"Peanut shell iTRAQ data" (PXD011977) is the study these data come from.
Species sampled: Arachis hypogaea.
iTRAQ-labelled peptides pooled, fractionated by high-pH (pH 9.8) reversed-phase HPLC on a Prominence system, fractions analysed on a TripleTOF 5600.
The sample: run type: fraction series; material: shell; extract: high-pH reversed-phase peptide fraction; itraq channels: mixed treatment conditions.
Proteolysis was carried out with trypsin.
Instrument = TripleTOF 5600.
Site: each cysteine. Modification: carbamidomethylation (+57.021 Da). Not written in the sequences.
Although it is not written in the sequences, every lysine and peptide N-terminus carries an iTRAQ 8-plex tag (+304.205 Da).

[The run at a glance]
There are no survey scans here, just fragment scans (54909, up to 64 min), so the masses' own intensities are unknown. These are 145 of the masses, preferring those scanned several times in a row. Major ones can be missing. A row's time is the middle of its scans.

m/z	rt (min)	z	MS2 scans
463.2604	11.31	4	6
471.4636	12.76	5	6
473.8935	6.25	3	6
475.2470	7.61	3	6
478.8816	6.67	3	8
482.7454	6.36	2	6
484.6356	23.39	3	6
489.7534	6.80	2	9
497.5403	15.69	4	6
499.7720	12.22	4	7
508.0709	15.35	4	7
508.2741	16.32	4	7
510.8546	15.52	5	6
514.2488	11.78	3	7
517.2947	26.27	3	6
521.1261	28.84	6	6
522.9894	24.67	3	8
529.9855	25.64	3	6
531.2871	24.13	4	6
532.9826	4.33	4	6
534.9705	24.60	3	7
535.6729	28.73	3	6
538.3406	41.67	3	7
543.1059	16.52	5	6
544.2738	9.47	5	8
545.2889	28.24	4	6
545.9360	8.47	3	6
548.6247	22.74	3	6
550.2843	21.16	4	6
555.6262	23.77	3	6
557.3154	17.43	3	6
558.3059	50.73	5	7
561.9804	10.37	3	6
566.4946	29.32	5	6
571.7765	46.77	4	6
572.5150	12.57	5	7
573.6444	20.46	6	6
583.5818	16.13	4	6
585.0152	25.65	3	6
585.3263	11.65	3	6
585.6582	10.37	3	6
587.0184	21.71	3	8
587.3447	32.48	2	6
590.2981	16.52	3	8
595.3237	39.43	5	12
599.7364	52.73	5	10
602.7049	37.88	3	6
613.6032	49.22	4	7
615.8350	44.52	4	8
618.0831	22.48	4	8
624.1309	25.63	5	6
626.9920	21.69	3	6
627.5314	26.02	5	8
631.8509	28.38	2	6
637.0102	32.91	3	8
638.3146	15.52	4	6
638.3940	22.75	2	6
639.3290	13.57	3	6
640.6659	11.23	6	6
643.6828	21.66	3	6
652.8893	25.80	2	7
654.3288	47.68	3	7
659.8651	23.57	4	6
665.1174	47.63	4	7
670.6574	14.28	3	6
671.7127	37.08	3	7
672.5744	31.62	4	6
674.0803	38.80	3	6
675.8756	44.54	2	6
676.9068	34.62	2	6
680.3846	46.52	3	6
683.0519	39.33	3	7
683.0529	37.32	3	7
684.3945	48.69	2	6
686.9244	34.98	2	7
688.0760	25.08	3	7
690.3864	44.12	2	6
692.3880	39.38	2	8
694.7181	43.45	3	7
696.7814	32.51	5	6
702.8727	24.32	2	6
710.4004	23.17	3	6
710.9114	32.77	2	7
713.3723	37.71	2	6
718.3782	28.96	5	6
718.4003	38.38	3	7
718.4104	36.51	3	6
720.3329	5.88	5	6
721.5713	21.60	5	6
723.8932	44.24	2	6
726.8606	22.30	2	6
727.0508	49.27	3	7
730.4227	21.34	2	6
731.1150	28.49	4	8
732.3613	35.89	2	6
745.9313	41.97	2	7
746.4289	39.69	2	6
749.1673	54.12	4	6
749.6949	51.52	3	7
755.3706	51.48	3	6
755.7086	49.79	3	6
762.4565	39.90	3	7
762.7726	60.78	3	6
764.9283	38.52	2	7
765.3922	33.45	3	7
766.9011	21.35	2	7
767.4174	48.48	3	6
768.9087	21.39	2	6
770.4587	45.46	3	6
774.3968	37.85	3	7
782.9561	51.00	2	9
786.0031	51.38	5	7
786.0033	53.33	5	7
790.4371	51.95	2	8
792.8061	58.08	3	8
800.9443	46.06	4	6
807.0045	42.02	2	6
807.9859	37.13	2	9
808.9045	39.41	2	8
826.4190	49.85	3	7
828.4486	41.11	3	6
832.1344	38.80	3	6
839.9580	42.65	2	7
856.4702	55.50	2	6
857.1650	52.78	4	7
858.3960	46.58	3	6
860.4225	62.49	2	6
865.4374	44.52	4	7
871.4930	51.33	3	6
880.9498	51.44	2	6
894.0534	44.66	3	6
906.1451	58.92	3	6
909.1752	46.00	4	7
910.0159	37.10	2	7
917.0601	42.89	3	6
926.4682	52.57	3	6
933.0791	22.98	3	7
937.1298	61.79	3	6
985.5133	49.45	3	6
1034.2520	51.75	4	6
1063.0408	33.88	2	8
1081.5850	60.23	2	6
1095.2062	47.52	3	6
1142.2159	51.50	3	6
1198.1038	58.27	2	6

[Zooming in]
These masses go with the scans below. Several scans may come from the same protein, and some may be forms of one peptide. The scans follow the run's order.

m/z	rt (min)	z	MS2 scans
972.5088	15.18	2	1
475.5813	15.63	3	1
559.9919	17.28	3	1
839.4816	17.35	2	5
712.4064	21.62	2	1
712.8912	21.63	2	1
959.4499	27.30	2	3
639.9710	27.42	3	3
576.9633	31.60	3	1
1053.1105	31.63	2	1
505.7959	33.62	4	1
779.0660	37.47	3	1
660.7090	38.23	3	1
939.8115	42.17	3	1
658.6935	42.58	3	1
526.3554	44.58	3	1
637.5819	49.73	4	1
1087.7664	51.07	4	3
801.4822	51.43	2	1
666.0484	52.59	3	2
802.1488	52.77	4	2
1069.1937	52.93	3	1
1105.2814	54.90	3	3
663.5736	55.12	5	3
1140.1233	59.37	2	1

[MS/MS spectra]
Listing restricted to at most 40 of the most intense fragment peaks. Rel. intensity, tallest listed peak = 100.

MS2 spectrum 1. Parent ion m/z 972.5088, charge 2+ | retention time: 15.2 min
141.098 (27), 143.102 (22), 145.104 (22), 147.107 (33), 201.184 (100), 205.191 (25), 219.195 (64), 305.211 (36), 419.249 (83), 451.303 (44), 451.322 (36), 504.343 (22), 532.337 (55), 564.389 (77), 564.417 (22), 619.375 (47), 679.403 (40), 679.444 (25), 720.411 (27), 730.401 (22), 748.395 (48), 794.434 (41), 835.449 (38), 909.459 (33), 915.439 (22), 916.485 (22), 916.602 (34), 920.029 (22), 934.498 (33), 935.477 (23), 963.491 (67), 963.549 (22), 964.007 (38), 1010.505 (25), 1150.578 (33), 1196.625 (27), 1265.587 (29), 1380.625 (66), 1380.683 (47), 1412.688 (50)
Top candidate: NLSESVTDDDLK - firm, 99%
Protein: a variant or close relative of Polyadenylate-binding protein (Ahy_B10g103251, A0A444X3D0)
Explained peaks: intact tag at 305.211, b1 at 419.249, y1 at 451.322, a2 at 504.343, b2 at 532.337, y2 at 564.389, b3 at 619.375, a4 at 720.411, b4-H2O at 730.401, b4 at 748.395, y4 at 794.434, b5 at 835.449, y5 at 909.459, b6-H2O at 916.485, b6 at 934.498, parent-H2O++ at 963.491, parent-NH3++ at 964.007, y6 at 1010.505, b8 at 1150.578, y8 at 1196.625, b9 at 1265.587, b10 at 1380.625, y10 at 1412.688

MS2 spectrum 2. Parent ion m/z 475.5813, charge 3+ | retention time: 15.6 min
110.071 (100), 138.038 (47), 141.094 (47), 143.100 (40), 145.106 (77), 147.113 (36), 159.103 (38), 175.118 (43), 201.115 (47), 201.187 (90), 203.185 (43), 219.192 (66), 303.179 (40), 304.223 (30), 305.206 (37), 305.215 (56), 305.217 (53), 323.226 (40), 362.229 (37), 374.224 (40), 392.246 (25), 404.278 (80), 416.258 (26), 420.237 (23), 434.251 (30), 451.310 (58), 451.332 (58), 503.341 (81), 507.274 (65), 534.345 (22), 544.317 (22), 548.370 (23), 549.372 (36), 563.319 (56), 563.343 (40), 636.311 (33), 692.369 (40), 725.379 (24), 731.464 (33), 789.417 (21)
Top candidate: SDEPEFLAGR - good, 90%
Protein: phenylalanine--tRNA ligase (Ahy_A01g000278, A0A445EJS6)
Explained peaks: y1 at 175.118, y3 at 303.179, b1 at 392.246, y4 at 416.258, b2 at 507.274, y5 at 563.319, b3 at 636.311, y6 at 692.369, y7 at 789.417

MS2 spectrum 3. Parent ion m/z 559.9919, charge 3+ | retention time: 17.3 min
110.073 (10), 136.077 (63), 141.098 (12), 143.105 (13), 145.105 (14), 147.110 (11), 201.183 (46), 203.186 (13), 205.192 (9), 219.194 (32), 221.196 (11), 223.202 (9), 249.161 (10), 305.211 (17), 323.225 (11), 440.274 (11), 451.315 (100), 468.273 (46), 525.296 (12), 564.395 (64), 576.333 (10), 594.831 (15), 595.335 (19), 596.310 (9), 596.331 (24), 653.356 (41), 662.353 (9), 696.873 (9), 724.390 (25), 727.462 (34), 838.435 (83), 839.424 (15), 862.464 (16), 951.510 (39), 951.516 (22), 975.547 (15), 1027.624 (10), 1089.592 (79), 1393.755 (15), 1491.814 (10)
Top candidate: YQGANLYIK - tentative, 55%; else YQGANLYLK - tentative, 40%
Mass alone cannot separate the I and L versions.
Protein: Polyadenylate-binding protein (Ahy_B10g103251, A0A444X3D0)
Explained peaks, assuming the first: imm. Y at 136.077, intact tag at 305.211, a1 at 440.274, y1 at 451.315, b1 at 468.273, y2 at 564.395, b2 at 596.331, b3 at 653.356, b4 at 724.390, y3 at 727.462, b5 at 838.435, b6 at 951.516

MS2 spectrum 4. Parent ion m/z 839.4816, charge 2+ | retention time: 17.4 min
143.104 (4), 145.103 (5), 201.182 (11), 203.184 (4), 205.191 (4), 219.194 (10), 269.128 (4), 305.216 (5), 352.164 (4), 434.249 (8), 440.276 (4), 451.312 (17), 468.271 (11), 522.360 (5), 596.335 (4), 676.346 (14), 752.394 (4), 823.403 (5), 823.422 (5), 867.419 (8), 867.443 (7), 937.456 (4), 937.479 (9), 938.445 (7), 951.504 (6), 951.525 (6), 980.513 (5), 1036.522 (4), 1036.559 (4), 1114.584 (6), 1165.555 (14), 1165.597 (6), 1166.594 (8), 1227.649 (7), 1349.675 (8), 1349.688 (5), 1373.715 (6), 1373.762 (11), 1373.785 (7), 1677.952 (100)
Top candidate: YQGANLYIK - tentative, 50%; else YQGANLYLK - tentative, 40%
Mass alone cannot separate the I and L versions.
Protein: Polyadenylate-binding protein (Ahy_B10g103251, A0A444X3D0)
Explained peaks, assuming the first: a1 at 440.276, y1 at 451.312, b1 at 468.271, b2 at 596.335, b6 at 951.525, b7 at 1114.584, b8 at 1227.649

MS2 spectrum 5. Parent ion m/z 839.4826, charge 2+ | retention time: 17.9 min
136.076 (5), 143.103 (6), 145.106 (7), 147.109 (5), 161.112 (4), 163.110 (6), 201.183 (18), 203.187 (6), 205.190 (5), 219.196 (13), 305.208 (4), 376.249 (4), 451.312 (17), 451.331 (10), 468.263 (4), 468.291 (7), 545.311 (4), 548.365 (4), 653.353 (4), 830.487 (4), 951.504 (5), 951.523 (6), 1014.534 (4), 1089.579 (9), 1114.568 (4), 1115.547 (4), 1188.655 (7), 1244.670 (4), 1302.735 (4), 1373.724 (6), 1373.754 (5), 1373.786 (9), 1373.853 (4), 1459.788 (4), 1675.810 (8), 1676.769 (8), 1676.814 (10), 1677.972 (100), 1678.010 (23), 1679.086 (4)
Top candidate: YQGANLYIK - tentative, 50%; else YQGANLYLK - tentative, 40%
Mass alone cannot separate the I and L versions.
Protein: Polyadenylate-binding protein (Ahy_B10g103251, A0A444X3D0)
Explained peaks, assuming the first: imm. Y at 136.076, y1 at 451.312, b3 at 653.353, parent-H2O++ at 830.487, b6 at 951.523, b7 at 1114.568, parent at 1677.972

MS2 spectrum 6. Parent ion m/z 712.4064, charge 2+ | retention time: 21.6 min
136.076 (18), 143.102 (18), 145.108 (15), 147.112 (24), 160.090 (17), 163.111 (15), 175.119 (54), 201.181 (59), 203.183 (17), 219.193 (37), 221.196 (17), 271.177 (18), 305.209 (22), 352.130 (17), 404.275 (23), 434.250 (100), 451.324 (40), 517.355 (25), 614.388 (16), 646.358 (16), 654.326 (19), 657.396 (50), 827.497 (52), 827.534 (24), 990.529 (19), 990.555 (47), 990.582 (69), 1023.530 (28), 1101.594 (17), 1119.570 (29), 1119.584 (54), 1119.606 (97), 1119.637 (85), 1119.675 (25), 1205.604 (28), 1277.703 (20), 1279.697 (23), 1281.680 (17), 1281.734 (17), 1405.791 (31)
Top candidate: EYGIGAQILR - firm, 99%
Protein: GTP cyclohydrolase II (Ahy_B03g063364, A0A444ZX11)
Explained peaks: imm. Y at 136.076, y1 at 175.119, y2-NH3 at 271.177, intact tag at 305.209, b1 at 434.250, b3 at 654.326, y6 at 657.396, y8 at 827.497, y9 at 990.555, b7 at 1023.530, b8-NH3 at 1119.584

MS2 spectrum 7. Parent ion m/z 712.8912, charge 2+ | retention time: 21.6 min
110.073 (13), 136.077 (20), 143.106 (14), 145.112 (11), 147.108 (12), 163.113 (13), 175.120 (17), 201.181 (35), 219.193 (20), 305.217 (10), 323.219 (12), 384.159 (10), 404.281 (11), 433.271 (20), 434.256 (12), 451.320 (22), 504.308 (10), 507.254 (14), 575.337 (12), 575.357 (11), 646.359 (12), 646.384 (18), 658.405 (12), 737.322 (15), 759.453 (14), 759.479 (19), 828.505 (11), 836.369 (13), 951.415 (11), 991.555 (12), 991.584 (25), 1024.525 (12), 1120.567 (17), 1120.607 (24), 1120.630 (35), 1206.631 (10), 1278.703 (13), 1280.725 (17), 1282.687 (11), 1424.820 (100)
Top candidate: EYGIGAQ[+0.9840]ILR - tentative, 55%
Protein: GTP cyclohydrolase II (Ahy_B03g063364, A0A444ZX11), if the peptide is right
Explained peaks: imm. Y at 136.077, y1 at 175.120, b1 at 434.256, y8 at 828.505, y9 at 991.555, b7 at 1024.525, b8-NH3 at 1120.567

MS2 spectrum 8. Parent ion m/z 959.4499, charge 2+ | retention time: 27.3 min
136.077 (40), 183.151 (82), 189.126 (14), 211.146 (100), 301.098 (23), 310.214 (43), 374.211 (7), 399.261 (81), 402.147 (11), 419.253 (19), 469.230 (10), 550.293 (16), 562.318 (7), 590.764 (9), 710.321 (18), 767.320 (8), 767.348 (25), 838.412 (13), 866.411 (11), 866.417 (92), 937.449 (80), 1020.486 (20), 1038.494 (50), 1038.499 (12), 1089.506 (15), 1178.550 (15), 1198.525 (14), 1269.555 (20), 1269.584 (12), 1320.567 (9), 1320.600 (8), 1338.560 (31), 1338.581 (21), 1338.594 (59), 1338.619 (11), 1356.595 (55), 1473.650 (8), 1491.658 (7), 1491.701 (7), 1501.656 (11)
Top candidate: NMCGVATCASYPIVA - firm, 99%
Protein: Thiol protease aleurain-like (Ahy_A03g013804, A0A445DW87)
Explained peaks: imm. Y at 136.077, y2 at 189.126, internal PIV at 310.214, y4 at 399.261, b1 at 419.253, b2 at 550.293, y5 at 562.318, b3 at 710.321, b4 at 767.348, a5 at 838.412, b5 at 866.417, b6 at 937.449, b7-H2O at 1020.486, b7 at 1038.499, b8 at 1198.525, b9 at 1269.555, b10-H2O at 1338.594, b10 at 1356.595, b11-H2O at 1501.656

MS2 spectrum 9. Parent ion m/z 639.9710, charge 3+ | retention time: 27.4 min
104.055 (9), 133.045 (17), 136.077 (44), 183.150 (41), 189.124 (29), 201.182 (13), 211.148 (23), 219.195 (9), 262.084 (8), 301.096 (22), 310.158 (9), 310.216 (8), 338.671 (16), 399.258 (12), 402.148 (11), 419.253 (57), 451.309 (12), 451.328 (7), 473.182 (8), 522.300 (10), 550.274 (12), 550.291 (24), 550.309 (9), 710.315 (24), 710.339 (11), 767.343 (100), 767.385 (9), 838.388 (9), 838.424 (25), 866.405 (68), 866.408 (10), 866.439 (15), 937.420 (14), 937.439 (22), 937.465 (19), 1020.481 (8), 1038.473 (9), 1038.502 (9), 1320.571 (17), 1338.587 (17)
Same neutral mass as scan 8, in a different charge state and at about the same time. Recurring here: that scan's b2, b3, b4, b5, b6, b7, y2 and y4.
Top candidate: NMCGVATCASYPIVA - firm, 99%
Protein: Thiol protease aleurain-like (Ahy_A03g013804, A0A445DW87)
Explained peaks: imm. M at 104.055, imm. Y at 136.077, y2 at 189.124, internal TC at 262.084, y4 at 399.258, b1 at 419.253, a2 at 522.300, b2 at 550.291, b3 at 710.315, b4 at 767.343, b5 at 866.408, b6 at 937.465, b7-H2O at 1020.481, b7 at 1038.502, b10-H2O at 1338.587

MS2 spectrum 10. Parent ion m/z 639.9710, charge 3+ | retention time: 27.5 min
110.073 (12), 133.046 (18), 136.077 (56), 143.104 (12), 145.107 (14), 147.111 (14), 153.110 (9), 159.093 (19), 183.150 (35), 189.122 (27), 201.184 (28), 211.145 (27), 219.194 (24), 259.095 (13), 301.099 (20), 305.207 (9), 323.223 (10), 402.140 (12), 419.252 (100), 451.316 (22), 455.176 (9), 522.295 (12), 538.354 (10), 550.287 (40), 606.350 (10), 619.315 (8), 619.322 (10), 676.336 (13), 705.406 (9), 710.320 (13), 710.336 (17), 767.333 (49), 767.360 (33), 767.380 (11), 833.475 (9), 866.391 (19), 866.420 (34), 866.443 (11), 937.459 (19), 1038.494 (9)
Same precursor as scan 9 and at about the same time. The peaks in common include scan 9's b1, b2, b3, b4, b5, b6, b7 and y2.
Top candidate: NMCGVATCASYPIVA - firm, 99%
Protein: Thiol protease aleurain-like (Ahy_A03g013804, A0A445DW87)
Explained peaks: imm. Y at 136.077, y2 at 189.122, intact tag at 305.207, b1 at 419.252, a2 at 522.295, b2 at 550.287, b3 at 710.320, b4 at 767.360, b5 at 866.420, b6 at 937.459, b7 at 1038.494

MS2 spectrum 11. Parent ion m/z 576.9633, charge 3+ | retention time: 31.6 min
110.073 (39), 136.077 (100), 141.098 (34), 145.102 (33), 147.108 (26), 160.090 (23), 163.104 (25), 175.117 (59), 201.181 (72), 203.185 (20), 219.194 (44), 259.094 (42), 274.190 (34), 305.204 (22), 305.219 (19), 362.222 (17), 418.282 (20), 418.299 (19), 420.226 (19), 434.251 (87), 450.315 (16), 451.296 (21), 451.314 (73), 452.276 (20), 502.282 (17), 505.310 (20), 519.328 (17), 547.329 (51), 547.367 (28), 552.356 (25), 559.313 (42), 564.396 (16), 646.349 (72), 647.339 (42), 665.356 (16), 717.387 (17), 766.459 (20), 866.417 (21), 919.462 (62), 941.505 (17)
Top candidate: ELAEDGYSGVEVR with an M+1 precursor - fair, 80%
Protein: 40S ribosomal protein S3 (Ahy_A01g001693, A0A0A6ZDX8), if the peptide is right
Explained peaks: imm. Y at 136.077, y1 at 175.117, y2 at 274.190, b1 at 434.251, b2 at 547.329, y5 at 559.313, y6 at 646.349, y8 at 866.417, b6 at 919.462

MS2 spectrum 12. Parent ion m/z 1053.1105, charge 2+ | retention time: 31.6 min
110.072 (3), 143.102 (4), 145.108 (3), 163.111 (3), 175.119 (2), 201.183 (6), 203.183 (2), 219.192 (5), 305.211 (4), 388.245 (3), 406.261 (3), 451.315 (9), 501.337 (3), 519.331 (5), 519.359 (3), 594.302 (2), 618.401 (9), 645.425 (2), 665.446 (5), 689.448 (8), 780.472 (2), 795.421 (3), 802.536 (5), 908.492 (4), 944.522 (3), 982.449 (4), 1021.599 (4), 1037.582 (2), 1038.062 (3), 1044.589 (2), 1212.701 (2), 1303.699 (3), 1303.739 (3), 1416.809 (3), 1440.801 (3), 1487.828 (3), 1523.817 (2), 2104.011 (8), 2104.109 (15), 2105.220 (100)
Top candidate: TLVAIGTHDLDTLK - firm, 99%
Protein: phenylalanine--tRNA ligase (Ahy_A01g000278, A0A445EJS6)
Explained peaks: imm. H at 110.072, intact tag at 305.211, b1 at 406.261, y1 at 451.315, b2-H2O at 501.337, b3 at 618.401, y3 at 665.446, b4 at 689.448, y4 at 780.472, b5 at 802.536, b9 at 1212.701, y9 at 1303.699, y10 at 1416.809, b11 at 1440.801, y11 at 1487.828, b12-H2O at 1523.817

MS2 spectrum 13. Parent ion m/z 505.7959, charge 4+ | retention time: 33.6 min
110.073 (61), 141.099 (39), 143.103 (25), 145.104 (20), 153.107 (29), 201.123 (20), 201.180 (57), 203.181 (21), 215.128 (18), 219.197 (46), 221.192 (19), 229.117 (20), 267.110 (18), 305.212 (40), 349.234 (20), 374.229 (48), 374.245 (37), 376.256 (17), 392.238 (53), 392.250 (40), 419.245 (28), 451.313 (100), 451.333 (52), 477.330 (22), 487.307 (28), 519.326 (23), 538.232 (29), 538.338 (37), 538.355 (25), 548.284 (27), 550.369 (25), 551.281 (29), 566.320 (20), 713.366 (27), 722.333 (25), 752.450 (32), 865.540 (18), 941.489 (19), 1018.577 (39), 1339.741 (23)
Top candidate: SLIDGVEHIAMVK - firm, 99%
Protein: GTP cyclohydrolase II (Ahy_B03g063364, A0A444ZX11)
Explained peaks: imm. H at 110.073, intact tag at 305.212, b1 at 392.250, y1 at 451.313, a2 at 477.330, b2-H2O at 487.307, y7++ at 566.320, y4 at 752.450, y5 at 865.540, b7 at 1018.577, b10 at 1339.741

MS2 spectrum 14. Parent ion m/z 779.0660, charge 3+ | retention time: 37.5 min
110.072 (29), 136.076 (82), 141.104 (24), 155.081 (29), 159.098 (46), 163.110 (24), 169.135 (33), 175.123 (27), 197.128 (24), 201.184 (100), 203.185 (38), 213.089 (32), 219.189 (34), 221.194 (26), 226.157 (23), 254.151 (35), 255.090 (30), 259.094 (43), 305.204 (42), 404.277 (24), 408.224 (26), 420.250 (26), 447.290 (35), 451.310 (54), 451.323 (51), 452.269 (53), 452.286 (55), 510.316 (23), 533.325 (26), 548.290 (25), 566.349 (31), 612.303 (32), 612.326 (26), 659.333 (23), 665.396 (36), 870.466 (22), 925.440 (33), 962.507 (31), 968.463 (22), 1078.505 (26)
Top candidate: APNHWSLGLFDVTERMR with an M+2 precursor - tentative, 45%; else APN[+0.9840]HWSLGLFDVTERMR with an M+1 precursor - speculative, 10%
A deamidated peptide is hard to tell from a heavier isotope of the unmodified one.
Protein: Pectate lyase (Ahy_A03g010947, A0A445DP30), if the peptide is right
Explained peaks, assuming the first: imm. H at 110.072, y10++ at 612.303

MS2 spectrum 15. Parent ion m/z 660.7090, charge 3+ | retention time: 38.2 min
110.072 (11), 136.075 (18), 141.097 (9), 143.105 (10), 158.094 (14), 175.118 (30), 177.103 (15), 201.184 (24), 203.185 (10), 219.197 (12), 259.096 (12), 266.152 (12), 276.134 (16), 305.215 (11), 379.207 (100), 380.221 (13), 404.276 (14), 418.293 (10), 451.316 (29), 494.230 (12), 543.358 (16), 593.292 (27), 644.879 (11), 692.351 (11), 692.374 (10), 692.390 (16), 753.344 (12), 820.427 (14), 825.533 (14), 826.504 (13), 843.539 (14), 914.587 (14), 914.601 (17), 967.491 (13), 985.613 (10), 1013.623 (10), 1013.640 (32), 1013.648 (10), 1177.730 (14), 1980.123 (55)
Top candidate: VRPVSVAFQVVDGFR - firm, 99%
Protein: Thiol protease aleurain-like (Ahy_A03g013804, A0A445DW87)
Explained peaks: y1-NH3 at 158.094, y1 at 175.118, internal FQ at 276.134, y3 at 379.207, b1 at 404.276, y4 at 494.230, b2-NH3 at 543.358, y5 at 593.292, b9++ at 644.879, y6 at 692.374, y7 at 820.427, b5-H2O at 825.533, b5-NH3 at 826.504, b5 at 843.539, y8 at 967.491, b7 at 1013.640, parent at 1980.123

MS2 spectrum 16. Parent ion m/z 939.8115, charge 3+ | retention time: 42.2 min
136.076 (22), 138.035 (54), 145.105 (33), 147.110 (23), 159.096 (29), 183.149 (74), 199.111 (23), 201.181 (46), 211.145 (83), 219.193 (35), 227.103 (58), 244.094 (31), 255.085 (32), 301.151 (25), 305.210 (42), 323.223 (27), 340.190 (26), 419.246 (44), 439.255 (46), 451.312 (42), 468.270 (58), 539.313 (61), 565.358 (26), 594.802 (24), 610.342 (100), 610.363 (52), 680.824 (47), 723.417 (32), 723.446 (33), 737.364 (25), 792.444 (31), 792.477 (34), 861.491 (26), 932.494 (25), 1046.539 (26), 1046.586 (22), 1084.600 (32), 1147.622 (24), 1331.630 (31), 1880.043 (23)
Top candidate: NVSQQANTPADQLASLSLNENLVS - tentative, 60%
Protein: a variant or close relative of Polyadenylate-binding protein (Ahy_B10g103251, A0A444X3D0), if the peptide is right
Explained peaks: intact tag at 305.210, b6 at 932.494, b7 at 1046.539, b8 at 1147.622

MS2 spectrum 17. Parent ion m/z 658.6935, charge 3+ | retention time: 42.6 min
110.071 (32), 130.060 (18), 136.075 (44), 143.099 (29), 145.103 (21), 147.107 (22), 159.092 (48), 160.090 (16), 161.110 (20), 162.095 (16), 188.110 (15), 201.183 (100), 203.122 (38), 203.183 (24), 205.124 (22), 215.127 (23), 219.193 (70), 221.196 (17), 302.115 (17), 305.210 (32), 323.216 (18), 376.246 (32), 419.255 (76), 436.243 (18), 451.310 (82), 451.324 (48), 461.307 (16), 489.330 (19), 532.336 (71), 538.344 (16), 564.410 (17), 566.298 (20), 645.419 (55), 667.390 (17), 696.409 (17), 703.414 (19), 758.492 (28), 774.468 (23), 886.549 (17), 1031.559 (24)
Top candidate: ALVDAAADYLESK - firm, 99%
Protein: Exportin-1/Importin-beta-like domain-containing protein (Ahy_B06g084367, A0A444YRP1)
Explained peaks: imm. Y at 136.075, intact tag at 305.210, b1 at 376.246, y1 at 451.324, b2 at 489.330, y2 at 538.344, y3 at 667.390, b4 at 703.414, b5 at 774.468, b8 at 1031.559

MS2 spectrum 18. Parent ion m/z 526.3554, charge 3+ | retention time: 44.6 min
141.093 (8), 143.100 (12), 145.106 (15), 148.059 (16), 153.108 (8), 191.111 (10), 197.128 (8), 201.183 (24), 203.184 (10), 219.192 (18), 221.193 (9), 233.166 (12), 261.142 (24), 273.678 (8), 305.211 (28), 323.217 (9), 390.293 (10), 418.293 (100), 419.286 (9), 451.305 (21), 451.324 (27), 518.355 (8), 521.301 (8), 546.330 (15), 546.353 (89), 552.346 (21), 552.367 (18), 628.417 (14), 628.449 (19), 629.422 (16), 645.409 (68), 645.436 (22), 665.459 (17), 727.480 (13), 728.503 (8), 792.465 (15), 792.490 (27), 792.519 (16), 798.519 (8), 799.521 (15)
Top candidate: IPLVALITK with an M+1 precursor - good, 95%
Protein: GTP cyclohydrolase II (Ahy_B03g063364, A0A444ZX11)
Explained peaks: intact tag at 305.211, b1 at 418.293, y1 at 451.324, y2 at 552.367, y3 at 665.459

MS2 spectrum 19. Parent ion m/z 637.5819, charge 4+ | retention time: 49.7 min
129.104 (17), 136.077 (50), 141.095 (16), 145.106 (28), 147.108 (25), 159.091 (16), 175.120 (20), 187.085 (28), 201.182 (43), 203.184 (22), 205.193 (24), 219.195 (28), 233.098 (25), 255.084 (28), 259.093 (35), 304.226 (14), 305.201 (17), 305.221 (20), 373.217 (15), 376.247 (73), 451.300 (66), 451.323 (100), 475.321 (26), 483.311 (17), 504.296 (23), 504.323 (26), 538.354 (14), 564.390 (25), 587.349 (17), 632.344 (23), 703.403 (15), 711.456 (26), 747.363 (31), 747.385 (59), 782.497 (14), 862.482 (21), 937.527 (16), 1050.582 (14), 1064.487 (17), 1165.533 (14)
Top candidate: AQQDMGETMGELGLAFIK - good, 90%
Protein: PX domain-containing protein (Ahy_A07g032525, A0A445C702)
Explained peaks: b1 at 376.247, b2 at 504.296, y2 at 564.390, y3 at 711.456, b4 at 747.385, y4 at 782.497, b7 at 1064.487, b8 at 1165.533

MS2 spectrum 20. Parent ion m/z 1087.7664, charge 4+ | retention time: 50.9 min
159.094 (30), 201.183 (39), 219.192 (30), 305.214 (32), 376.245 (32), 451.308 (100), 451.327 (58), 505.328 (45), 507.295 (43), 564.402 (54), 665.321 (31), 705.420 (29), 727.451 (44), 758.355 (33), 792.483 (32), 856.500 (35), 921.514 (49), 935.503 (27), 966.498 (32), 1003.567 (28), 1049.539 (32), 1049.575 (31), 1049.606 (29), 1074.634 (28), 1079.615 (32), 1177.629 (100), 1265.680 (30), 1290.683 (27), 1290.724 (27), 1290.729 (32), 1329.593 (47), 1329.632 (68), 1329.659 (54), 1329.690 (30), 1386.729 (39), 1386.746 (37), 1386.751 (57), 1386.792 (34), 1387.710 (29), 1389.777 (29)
Top candidate: SISLSEQQLVDCAGAFN[+0.9840]NYGCN[+0.9840]GGLPSQAFEYIK - speculative, 35%; else SISLSEQQLVDCAGAFNN[+0.9840]YGCN[+0.9840]GGLPSQAFEYIK - speculative, 35%; else SISLSEQQLVDCAGAFN[+0.9840]N[+0.9840]YGCNGGLPSQAFEYIK - speculative, 5%
The fragments leave the site open.
Protein: Thiol protease aleurain-like (Ahy_A03g013804, A0A445DW87), if the peptide is right
Explained peaks, assuming the first: intact tag at 305.214, y1 at 451.327, b2 at 505.328, y2 at 564.402, y3 at 727.451, b5 at 792.483, y4 at 856.500, b6 at 921.514, y5 at 1003.567, b7 at 1049.575, y6 at 1074.634, b8 at 1177.629, b9 at 1290.724, y9 at 1386.751, b10 at 1389.777

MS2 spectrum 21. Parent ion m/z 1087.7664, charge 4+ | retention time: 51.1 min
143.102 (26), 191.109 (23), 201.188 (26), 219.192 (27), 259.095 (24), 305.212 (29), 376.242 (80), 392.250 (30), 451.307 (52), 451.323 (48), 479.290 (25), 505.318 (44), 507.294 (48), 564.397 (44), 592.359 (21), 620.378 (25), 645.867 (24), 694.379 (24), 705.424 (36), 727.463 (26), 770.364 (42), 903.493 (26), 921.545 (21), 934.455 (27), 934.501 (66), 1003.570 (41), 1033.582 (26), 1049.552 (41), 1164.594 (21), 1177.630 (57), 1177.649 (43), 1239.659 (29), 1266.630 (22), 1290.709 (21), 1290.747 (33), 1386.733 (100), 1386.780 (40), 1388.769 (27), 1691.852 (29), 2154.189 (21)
Top candidate: SISLSEQQLVDCAGAFN[+0.9840]NYGCN[+0.9840]GGLPSQAFEYIK - speculative, 35%; else SISLSEQQLVDCAGAFNN[+0.9840]YGCN[+0.9840]GGLPSQAFEYIK - speculative, 35%; else SISLSEQQLVDCAGAFN[+0.9840]N[+0.9840]YGCNGGLPSQAFEYIK - speculative, 5%
The fragments leave the site open.
Protein: Thiol protease aleurain-like (Ahy_A03g013804, A0A445DW87), if the peptide is right
Explained peaks, assuming the first: intact tag at 305.212, b1 at 392.250, y1 at 451.323, y2 at 564.397, b3 at 592.359, y3 at 727.463, b6-H2O at 903.493, y5 at 1003.570, b8 at 1177.630, b9 at 1290.709, y9 at 1386.780

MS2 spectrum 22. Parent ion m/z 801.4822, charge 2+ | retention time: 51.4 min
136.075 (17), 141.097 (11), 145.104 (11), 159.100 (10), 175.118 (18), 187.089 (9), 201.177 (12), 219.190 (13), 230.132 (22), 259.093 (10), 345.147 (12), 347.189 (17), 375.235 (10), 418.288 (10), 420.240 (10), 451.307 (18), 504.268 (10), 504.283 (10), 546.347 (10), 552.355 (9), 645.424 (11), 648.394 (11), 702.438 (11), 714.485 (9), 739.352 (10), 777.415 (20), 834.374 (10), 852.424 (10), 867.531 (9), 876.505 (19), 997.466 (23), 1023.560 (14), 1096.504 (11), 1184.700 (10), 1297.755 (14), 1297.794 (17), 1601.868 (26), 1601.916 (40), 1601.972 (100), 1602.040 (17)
Top candidate: LQNIDLSLLLR - tentative, 50%
Protein: glutamate synthase (NADH) (Ahy_A08g038034, A0A445BSF0), if the peptide is right
Explained peaks: y1 at 175.118, b1 at 418.288, b2 at 546.347, y6 at 714.485, y10 at 1184.700, b9-NH3 at 1297.755

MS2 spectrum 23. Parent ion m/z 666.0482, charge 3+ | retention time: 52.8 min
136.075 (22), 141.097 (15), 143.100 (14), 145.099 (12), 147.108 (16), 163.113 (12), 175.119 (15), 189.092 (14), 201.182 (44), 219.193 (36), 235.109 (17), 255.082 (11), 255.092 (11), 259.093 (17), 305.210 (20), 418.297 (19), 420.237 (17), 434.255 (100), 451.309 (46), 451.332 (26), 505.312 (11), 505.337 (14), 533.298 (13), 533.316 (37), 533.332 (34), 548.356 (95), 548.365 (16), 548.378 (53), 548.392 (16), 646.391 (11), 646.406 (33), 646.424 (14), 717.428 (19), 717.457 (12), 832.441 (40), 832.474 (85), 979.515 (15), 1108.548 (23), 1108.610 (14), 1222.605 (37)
Top candidate: EVLADFENLLPK - firm, 99%
Protein: a variant or close relative of glutamate synthase (NADH) (Ahy_A08g038034, A0A445BSF0)
Explained peaks: intact tag at 305.210, b1 at 434.255, a2 at 505.337, b2 at 533.316, y2 at 548.365, b3 at 646.406, b4 at 717.457, b5 at 832.474, b8 at 1222.605

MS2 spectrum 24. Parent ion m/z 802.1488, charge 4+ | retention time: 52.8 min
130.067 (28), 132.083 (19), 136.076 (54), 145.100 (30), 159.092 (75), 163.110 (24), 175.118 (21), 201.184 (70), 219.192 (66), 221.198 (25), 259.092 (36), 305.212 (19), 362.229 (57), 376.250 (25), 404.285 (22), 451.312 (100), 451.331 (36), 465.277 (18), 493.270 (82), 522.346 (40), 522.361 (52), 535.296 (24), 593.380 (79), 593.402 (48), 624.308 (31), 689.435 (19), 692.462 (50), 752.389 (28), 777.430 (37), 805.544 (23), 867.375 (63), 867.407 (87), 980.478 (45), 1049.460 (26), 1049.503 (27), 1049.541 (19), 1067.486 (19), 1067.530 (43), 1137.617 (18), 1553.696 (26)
Top candidate: GMMQDLSWDNAAQQYEEVLVAAK - firm, 99%
Protein: starch synthase (Ahy_B10g105501, A0A444X849)
Explained peaks: imm. Y at 136.076, imm. W at 159.092, internal EE at 259.092, intact tag at 305.212, b1 at 362.229, y1 at 451.312, a2 at 465.277, b2 at 493.270, y2 at 522.361, y3 at 593.402, b3 at 624.308, y4 at 692.462, y5 at 805.544, b5 at 867.407, b6 at 980.478, b7-H2O at 1049.503, b7 at 1067.530, b11 at 1553.696

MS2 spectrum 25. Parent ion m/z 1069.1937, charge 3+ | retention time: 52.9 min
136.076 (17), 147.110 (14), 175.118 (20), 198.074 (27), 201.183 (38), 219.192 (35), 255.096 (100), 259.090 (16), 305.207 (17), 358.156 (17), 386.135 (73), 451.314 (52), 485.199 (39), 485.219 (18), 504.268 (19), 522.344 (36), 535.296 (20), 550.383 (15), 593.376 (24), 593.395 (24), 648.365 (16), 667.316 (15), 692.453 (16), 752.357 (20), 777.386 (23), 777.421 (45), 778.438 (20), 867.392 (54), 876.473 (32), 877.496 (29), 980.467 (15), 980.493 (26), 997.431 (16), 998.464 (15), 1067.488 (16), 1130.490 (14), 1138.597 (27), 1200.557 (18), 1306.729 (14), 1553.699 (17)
Same neutral mass as scan 24, at another charge and at about the same time. Shared peaks include that scan's b5, b6, b11, y1, y3 and y4.
Top candidate: GMMQDLSWDNAAQQYEEVLVAAK - good, 90%
Protein: starch synthase (Ahy_B10g105501, A0A444X849)
Explained peaks: imm. Y at 136.076, y1 at 451.314, y2 at 522.344, y3 at 593.395, y4 at 692.453, b4 at 752.357, b5 at 867.392, b6 at 980.493, b11 at 1553.699

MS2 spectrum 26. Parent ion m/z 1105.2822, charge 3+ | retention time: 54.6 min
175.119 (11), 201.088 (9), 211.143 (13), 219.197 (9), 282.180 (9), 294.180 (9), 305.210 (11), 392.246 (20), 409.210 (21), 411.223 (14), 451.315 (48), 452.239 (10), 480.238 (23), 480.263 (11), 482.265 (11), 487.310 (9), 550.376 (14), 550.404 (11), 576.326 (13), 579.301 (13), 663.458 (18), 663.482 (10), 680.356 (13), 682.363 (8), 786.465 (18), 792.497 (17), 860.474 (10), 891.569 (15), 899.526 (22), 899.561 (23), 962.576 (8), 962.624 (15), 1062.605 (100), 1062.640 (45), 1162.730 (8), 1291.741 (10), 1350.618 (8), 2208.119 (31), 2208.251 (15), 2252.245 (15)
Top candidate: SPSPLLYPPVDAVTPLAEAEAVELVK - good, 90%
Protein: Proteasome subunit beta (Ahy_A02g006243, A0A445E9A2)
Explained peaks: internal AE at 201.088, internal PL at 211.143, internal PLA at 282.180, internal PPV at 294.180, intact tag at 305.210, b1 at 392.246, internal PPVD at 409.210, internal PLAE at 411.223, y1 at 451.315, y2 at 550.376, b3 at 576.326, y3 at 663.482, b5 at 786.465, y5 at 891.569, b6 at 899.561, y6 at 962.624, b7 at 1062.605, y9 at 1291.741, y19 at 2252.245

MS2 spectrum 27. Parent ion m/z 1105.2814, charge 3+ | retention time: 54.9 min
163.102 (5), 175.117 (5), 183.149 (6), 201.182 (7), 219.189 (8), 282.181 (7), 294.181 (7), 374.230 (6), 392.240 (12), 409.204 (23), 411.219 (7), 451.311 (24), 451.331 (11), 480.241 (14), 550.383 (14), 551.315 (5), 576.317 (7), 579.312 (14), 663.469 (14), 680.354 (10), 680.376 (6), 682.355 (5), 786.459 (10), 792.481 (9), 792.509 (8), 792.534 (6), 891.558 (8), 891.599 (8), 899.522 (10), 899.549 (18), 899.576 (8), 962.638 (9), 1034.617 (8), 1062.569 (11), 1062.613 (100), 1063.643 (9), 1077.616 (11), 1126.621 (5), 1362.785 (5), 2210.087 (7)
The same precursor as scan 26 and at about the same time. Recurring here: scan 26's b1, b5, b6, b7, y1, y2, y3 and y6.
Top candidate: SPSPLLYPPVDAVTPLAEAEAVELVK - good, 90%
Protein: Proteasome subunit beta (Ahy_A02g006243, A0A445E9A2)
Explained peaks: internal PLA at 282.181, internal PPV at 294.181, b1 at 392.240, internal PPVD at 409.204, y1 at 451.311, internal PPVDA at 480.241, y2 at 550.383, internal PPVDAV at 579.312, y3 at 663.469, b5 at 786.459, y4 at 792.509, y5 at 891.599, b6 at 899.549, y6 at 962.638, a7 at 1034.617, b7 at 1062.613, y19++ at 1126.621, y10 at 1362.785

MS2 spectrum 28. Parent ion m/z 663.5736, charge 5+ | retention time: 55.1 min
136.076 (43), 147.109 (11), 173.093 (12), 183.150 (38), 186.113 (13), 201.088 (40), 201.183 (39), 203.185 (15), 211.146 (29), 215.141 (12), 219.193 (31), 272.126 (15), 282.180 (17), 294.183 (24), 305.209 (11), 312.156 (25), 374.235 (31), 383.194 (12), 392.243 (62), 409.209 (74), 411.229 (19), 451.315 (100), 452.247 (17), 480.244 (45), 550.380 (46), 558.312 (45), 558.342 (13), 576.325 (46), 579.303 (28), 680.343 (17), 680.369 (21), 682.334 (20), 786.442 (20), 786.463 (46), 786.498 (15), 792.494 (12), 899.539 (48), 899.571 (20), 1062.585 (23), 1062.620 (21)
The same neutral mass as scan 26, at another charge. The peaks in common include that scan's b1, b3, b5, b7, y1 and y2.
Top candidate: SPSPLLYPPVDAVTPLAEAEAVELVK - good, 90%
Protein: Proteasome subunit beta (Ahy_A02g006243, A0A445E9A2)
Explained peaks: imm. Y at 136.076, internal PLA at 282.180, intact tag at 305.209, b1 at 392.243, y1 at 451.315, internal PPVDA at 480.244, y2 at 550.380, b3-H2O at 558.312, b3 at 576.325, b5 at 786.463, y4 at 792.494, b6 at 899.539, b7 at 1062.620

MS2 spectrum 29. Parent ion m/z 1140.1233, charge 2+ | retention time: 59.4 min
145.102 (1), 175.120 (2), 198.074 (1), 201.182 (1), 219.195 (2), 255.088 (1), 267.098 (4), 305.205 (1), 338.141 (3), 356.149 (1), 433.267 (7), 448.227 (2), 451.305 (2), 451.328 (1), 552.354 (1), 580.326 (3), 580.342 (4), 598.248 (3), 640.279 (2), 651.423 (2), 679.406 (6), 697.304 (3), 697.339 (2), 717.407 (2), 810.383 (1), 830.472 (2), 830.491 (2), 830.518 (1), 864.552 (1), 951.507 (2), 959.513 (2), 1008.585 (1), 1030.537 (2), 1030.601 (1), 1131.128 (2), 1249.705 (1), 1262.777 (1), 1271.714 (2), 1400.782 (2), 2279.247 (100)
Top candidate: QFVSLEQLAELGVLSWR - firm, 99%
Protein: Acireductone dioxygenase (Ahy_A02g005467, A0A445E6U5)
Explained peaks: y1 at 175.120, b1 at 433.267, y3 at 448.227, a2 at 552.354, b2 at 580.342, a3 at 651.423, b3 at 679.406, y6 at 717.407, y7 at 830.491, y8 at 959.513, b6 at 1008.585, parent-H2O++ at 1131.128, b8 at 1249.705, y11 at 1271.714

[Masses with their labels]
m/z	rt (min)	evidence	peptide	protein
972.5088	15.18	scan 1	NLSESVTDDDLK	a variant or close relative of Polyadenylate-binding protein (A0A444X3D0)
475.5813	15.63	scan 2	SDEPEFLAGR	phenylalanine--tRNA ligase (A0A445EJS6)
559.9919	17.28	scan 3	YQGANLYIK (I or L uncertain)	Polyadenylate-binding protein (A0A444X3D0)
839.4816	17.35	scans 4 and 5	YQGANLYIK (I or L uncertain)	Polyadenylate-binding protein (A0A444X3D0)
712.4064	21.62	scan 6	EYGIGAQILR	GTP cyclohydrolase II (A0A444ZX11)
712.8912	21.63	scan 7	EYGIGAQ[+0.9840]ILR (uncertain)	GTP cyclohydrolase II (A0A444ZX11), if the peptide is right
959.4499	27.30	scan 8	NMCGVATCASYPIVA	Thiol protease aleurain-like (A0A445DW87)
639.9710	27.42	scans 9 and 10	NMCGVATCASYPIVA	Thiol protease aleurain-like (A0A445DW87)
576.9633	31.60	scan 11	ELAEDGYSGVEVR with an M+1 precursor (uncertain)	40S ribosomal protein S3 (A0A0A6ZDX8), if the peptide is right
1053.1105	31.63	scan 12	TLVAIGTHDLDTLK	phenylalanine--tRNA ligase (A0A445EJS6)
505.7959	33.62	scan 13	SLIDGVEHIAMVK	GTP cyclohydrolase II (A0A444ZX11)
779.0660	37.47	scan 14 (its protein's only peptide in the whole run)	APNHWSLGLFDVTERMR with an M+2 precursor (only a guess)	Pectate lyase (A0A445DP30), if the peptide is right (rests on one peptide)
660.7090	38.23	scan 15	VRPVSVAFQVVDGFR	Thiol protease aleurain-like (A0A445DW87)
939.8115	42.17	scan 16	NVSQQANTPADQLASLSLNENLVS (uncertain)	a variant or close relative of Polyadenylate-binding protein (A0A444X3D0), if the peptide is right
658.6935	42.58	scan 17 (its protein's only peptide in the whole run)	ALVDAAADYLESK	Exportin-1/Importin-beta-like domain-containing protein (A0A444YRP1) (rests on one peptide)
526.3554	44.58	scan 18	IPLVALITK with an M+1 precursor	GTP cyclohydrolase II (A0A444ZX11)
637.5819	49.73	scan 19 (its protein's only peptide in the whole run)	AQQDMGETMGELGLAFIK	PX domain-containing protein (A0A445C702) (rests on one peptide)
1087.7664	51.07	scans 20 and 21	SISLSEQQLVDCAGAFN[+0.9840]NYGCN[+0.9840]GGLPSQAFEYIK (only a guess)	Thiol protease aleurain-like (A0A445DW87), if the peptide is right
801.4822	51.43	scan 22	LQNIDLSLLLR (uncertain)	glutamate synthase (NADH) (A0A445BSF0), if the peptide is right
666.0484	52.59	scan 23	EVLADFENLLPK	a variant or close relative of glutamate synthase (NADH) (A0A445BSF0)
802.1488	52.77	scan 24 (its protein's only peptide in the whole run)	GMMQDLSWDNAAQQYEEVLVAAK	starch synthase (A0A444X849) (rests on one peptide)
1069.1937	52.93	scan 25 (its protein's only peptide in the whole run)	GMMQDLSWDNAAQQYEEVLVAAK	starch synthase (A0A444X849) (rests on one peptide)
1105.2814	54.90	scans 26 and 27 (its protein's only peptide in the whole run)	SPSPLLYPPVDAVTPLAEAEAVELVK	Proteasome subunit beta (A0A445E9A2) (rests on one peptide)
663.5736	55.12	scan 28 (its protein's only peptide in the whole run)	SPSPLLYPPVDAVTPLAEAEAVELVK	Proteasome subunit beta (A0A445E9A2) (rests on one peptide)
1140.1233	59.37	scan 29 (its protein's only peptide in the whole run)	QFVSLEQLAELGVLSWR	Acireductone dioxygenase (A0A445E6U5) (rests on one peptide)

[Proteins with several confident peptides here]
- Scans 1, 3, 4 and 5: 2 peptides of Polyadenylate-binding protein (Ahy_B10g103251, A0A444X3D0) or of its close relatives. Scan 16 may belong here too.
- Scans 2 and 12: 2 peptides of phenylalanine--tRNA ligase (Ahy_A01g000278, A0A445EJS6). These scans cover residues 158-171 and 563-572 of its 614 residues.
- Scans 6, 13 and 18: 3 peptides of GTP cyclohydrolase II (Ahy_B03g063364, A0A444ZX11). These scans cover residues 339-351, 444-453 and 484-492 of its 537 residues. Scan 7 may belong here too.
- Scans 8, 9, 10 and 15: 2 peptides of Thiol protease aleurain-like (Ahy_A03g013804, A0A445DW87). These scans cover residues 275-289 and 349-363 of its 363 residues. Scans 20 and 21 may belong here too.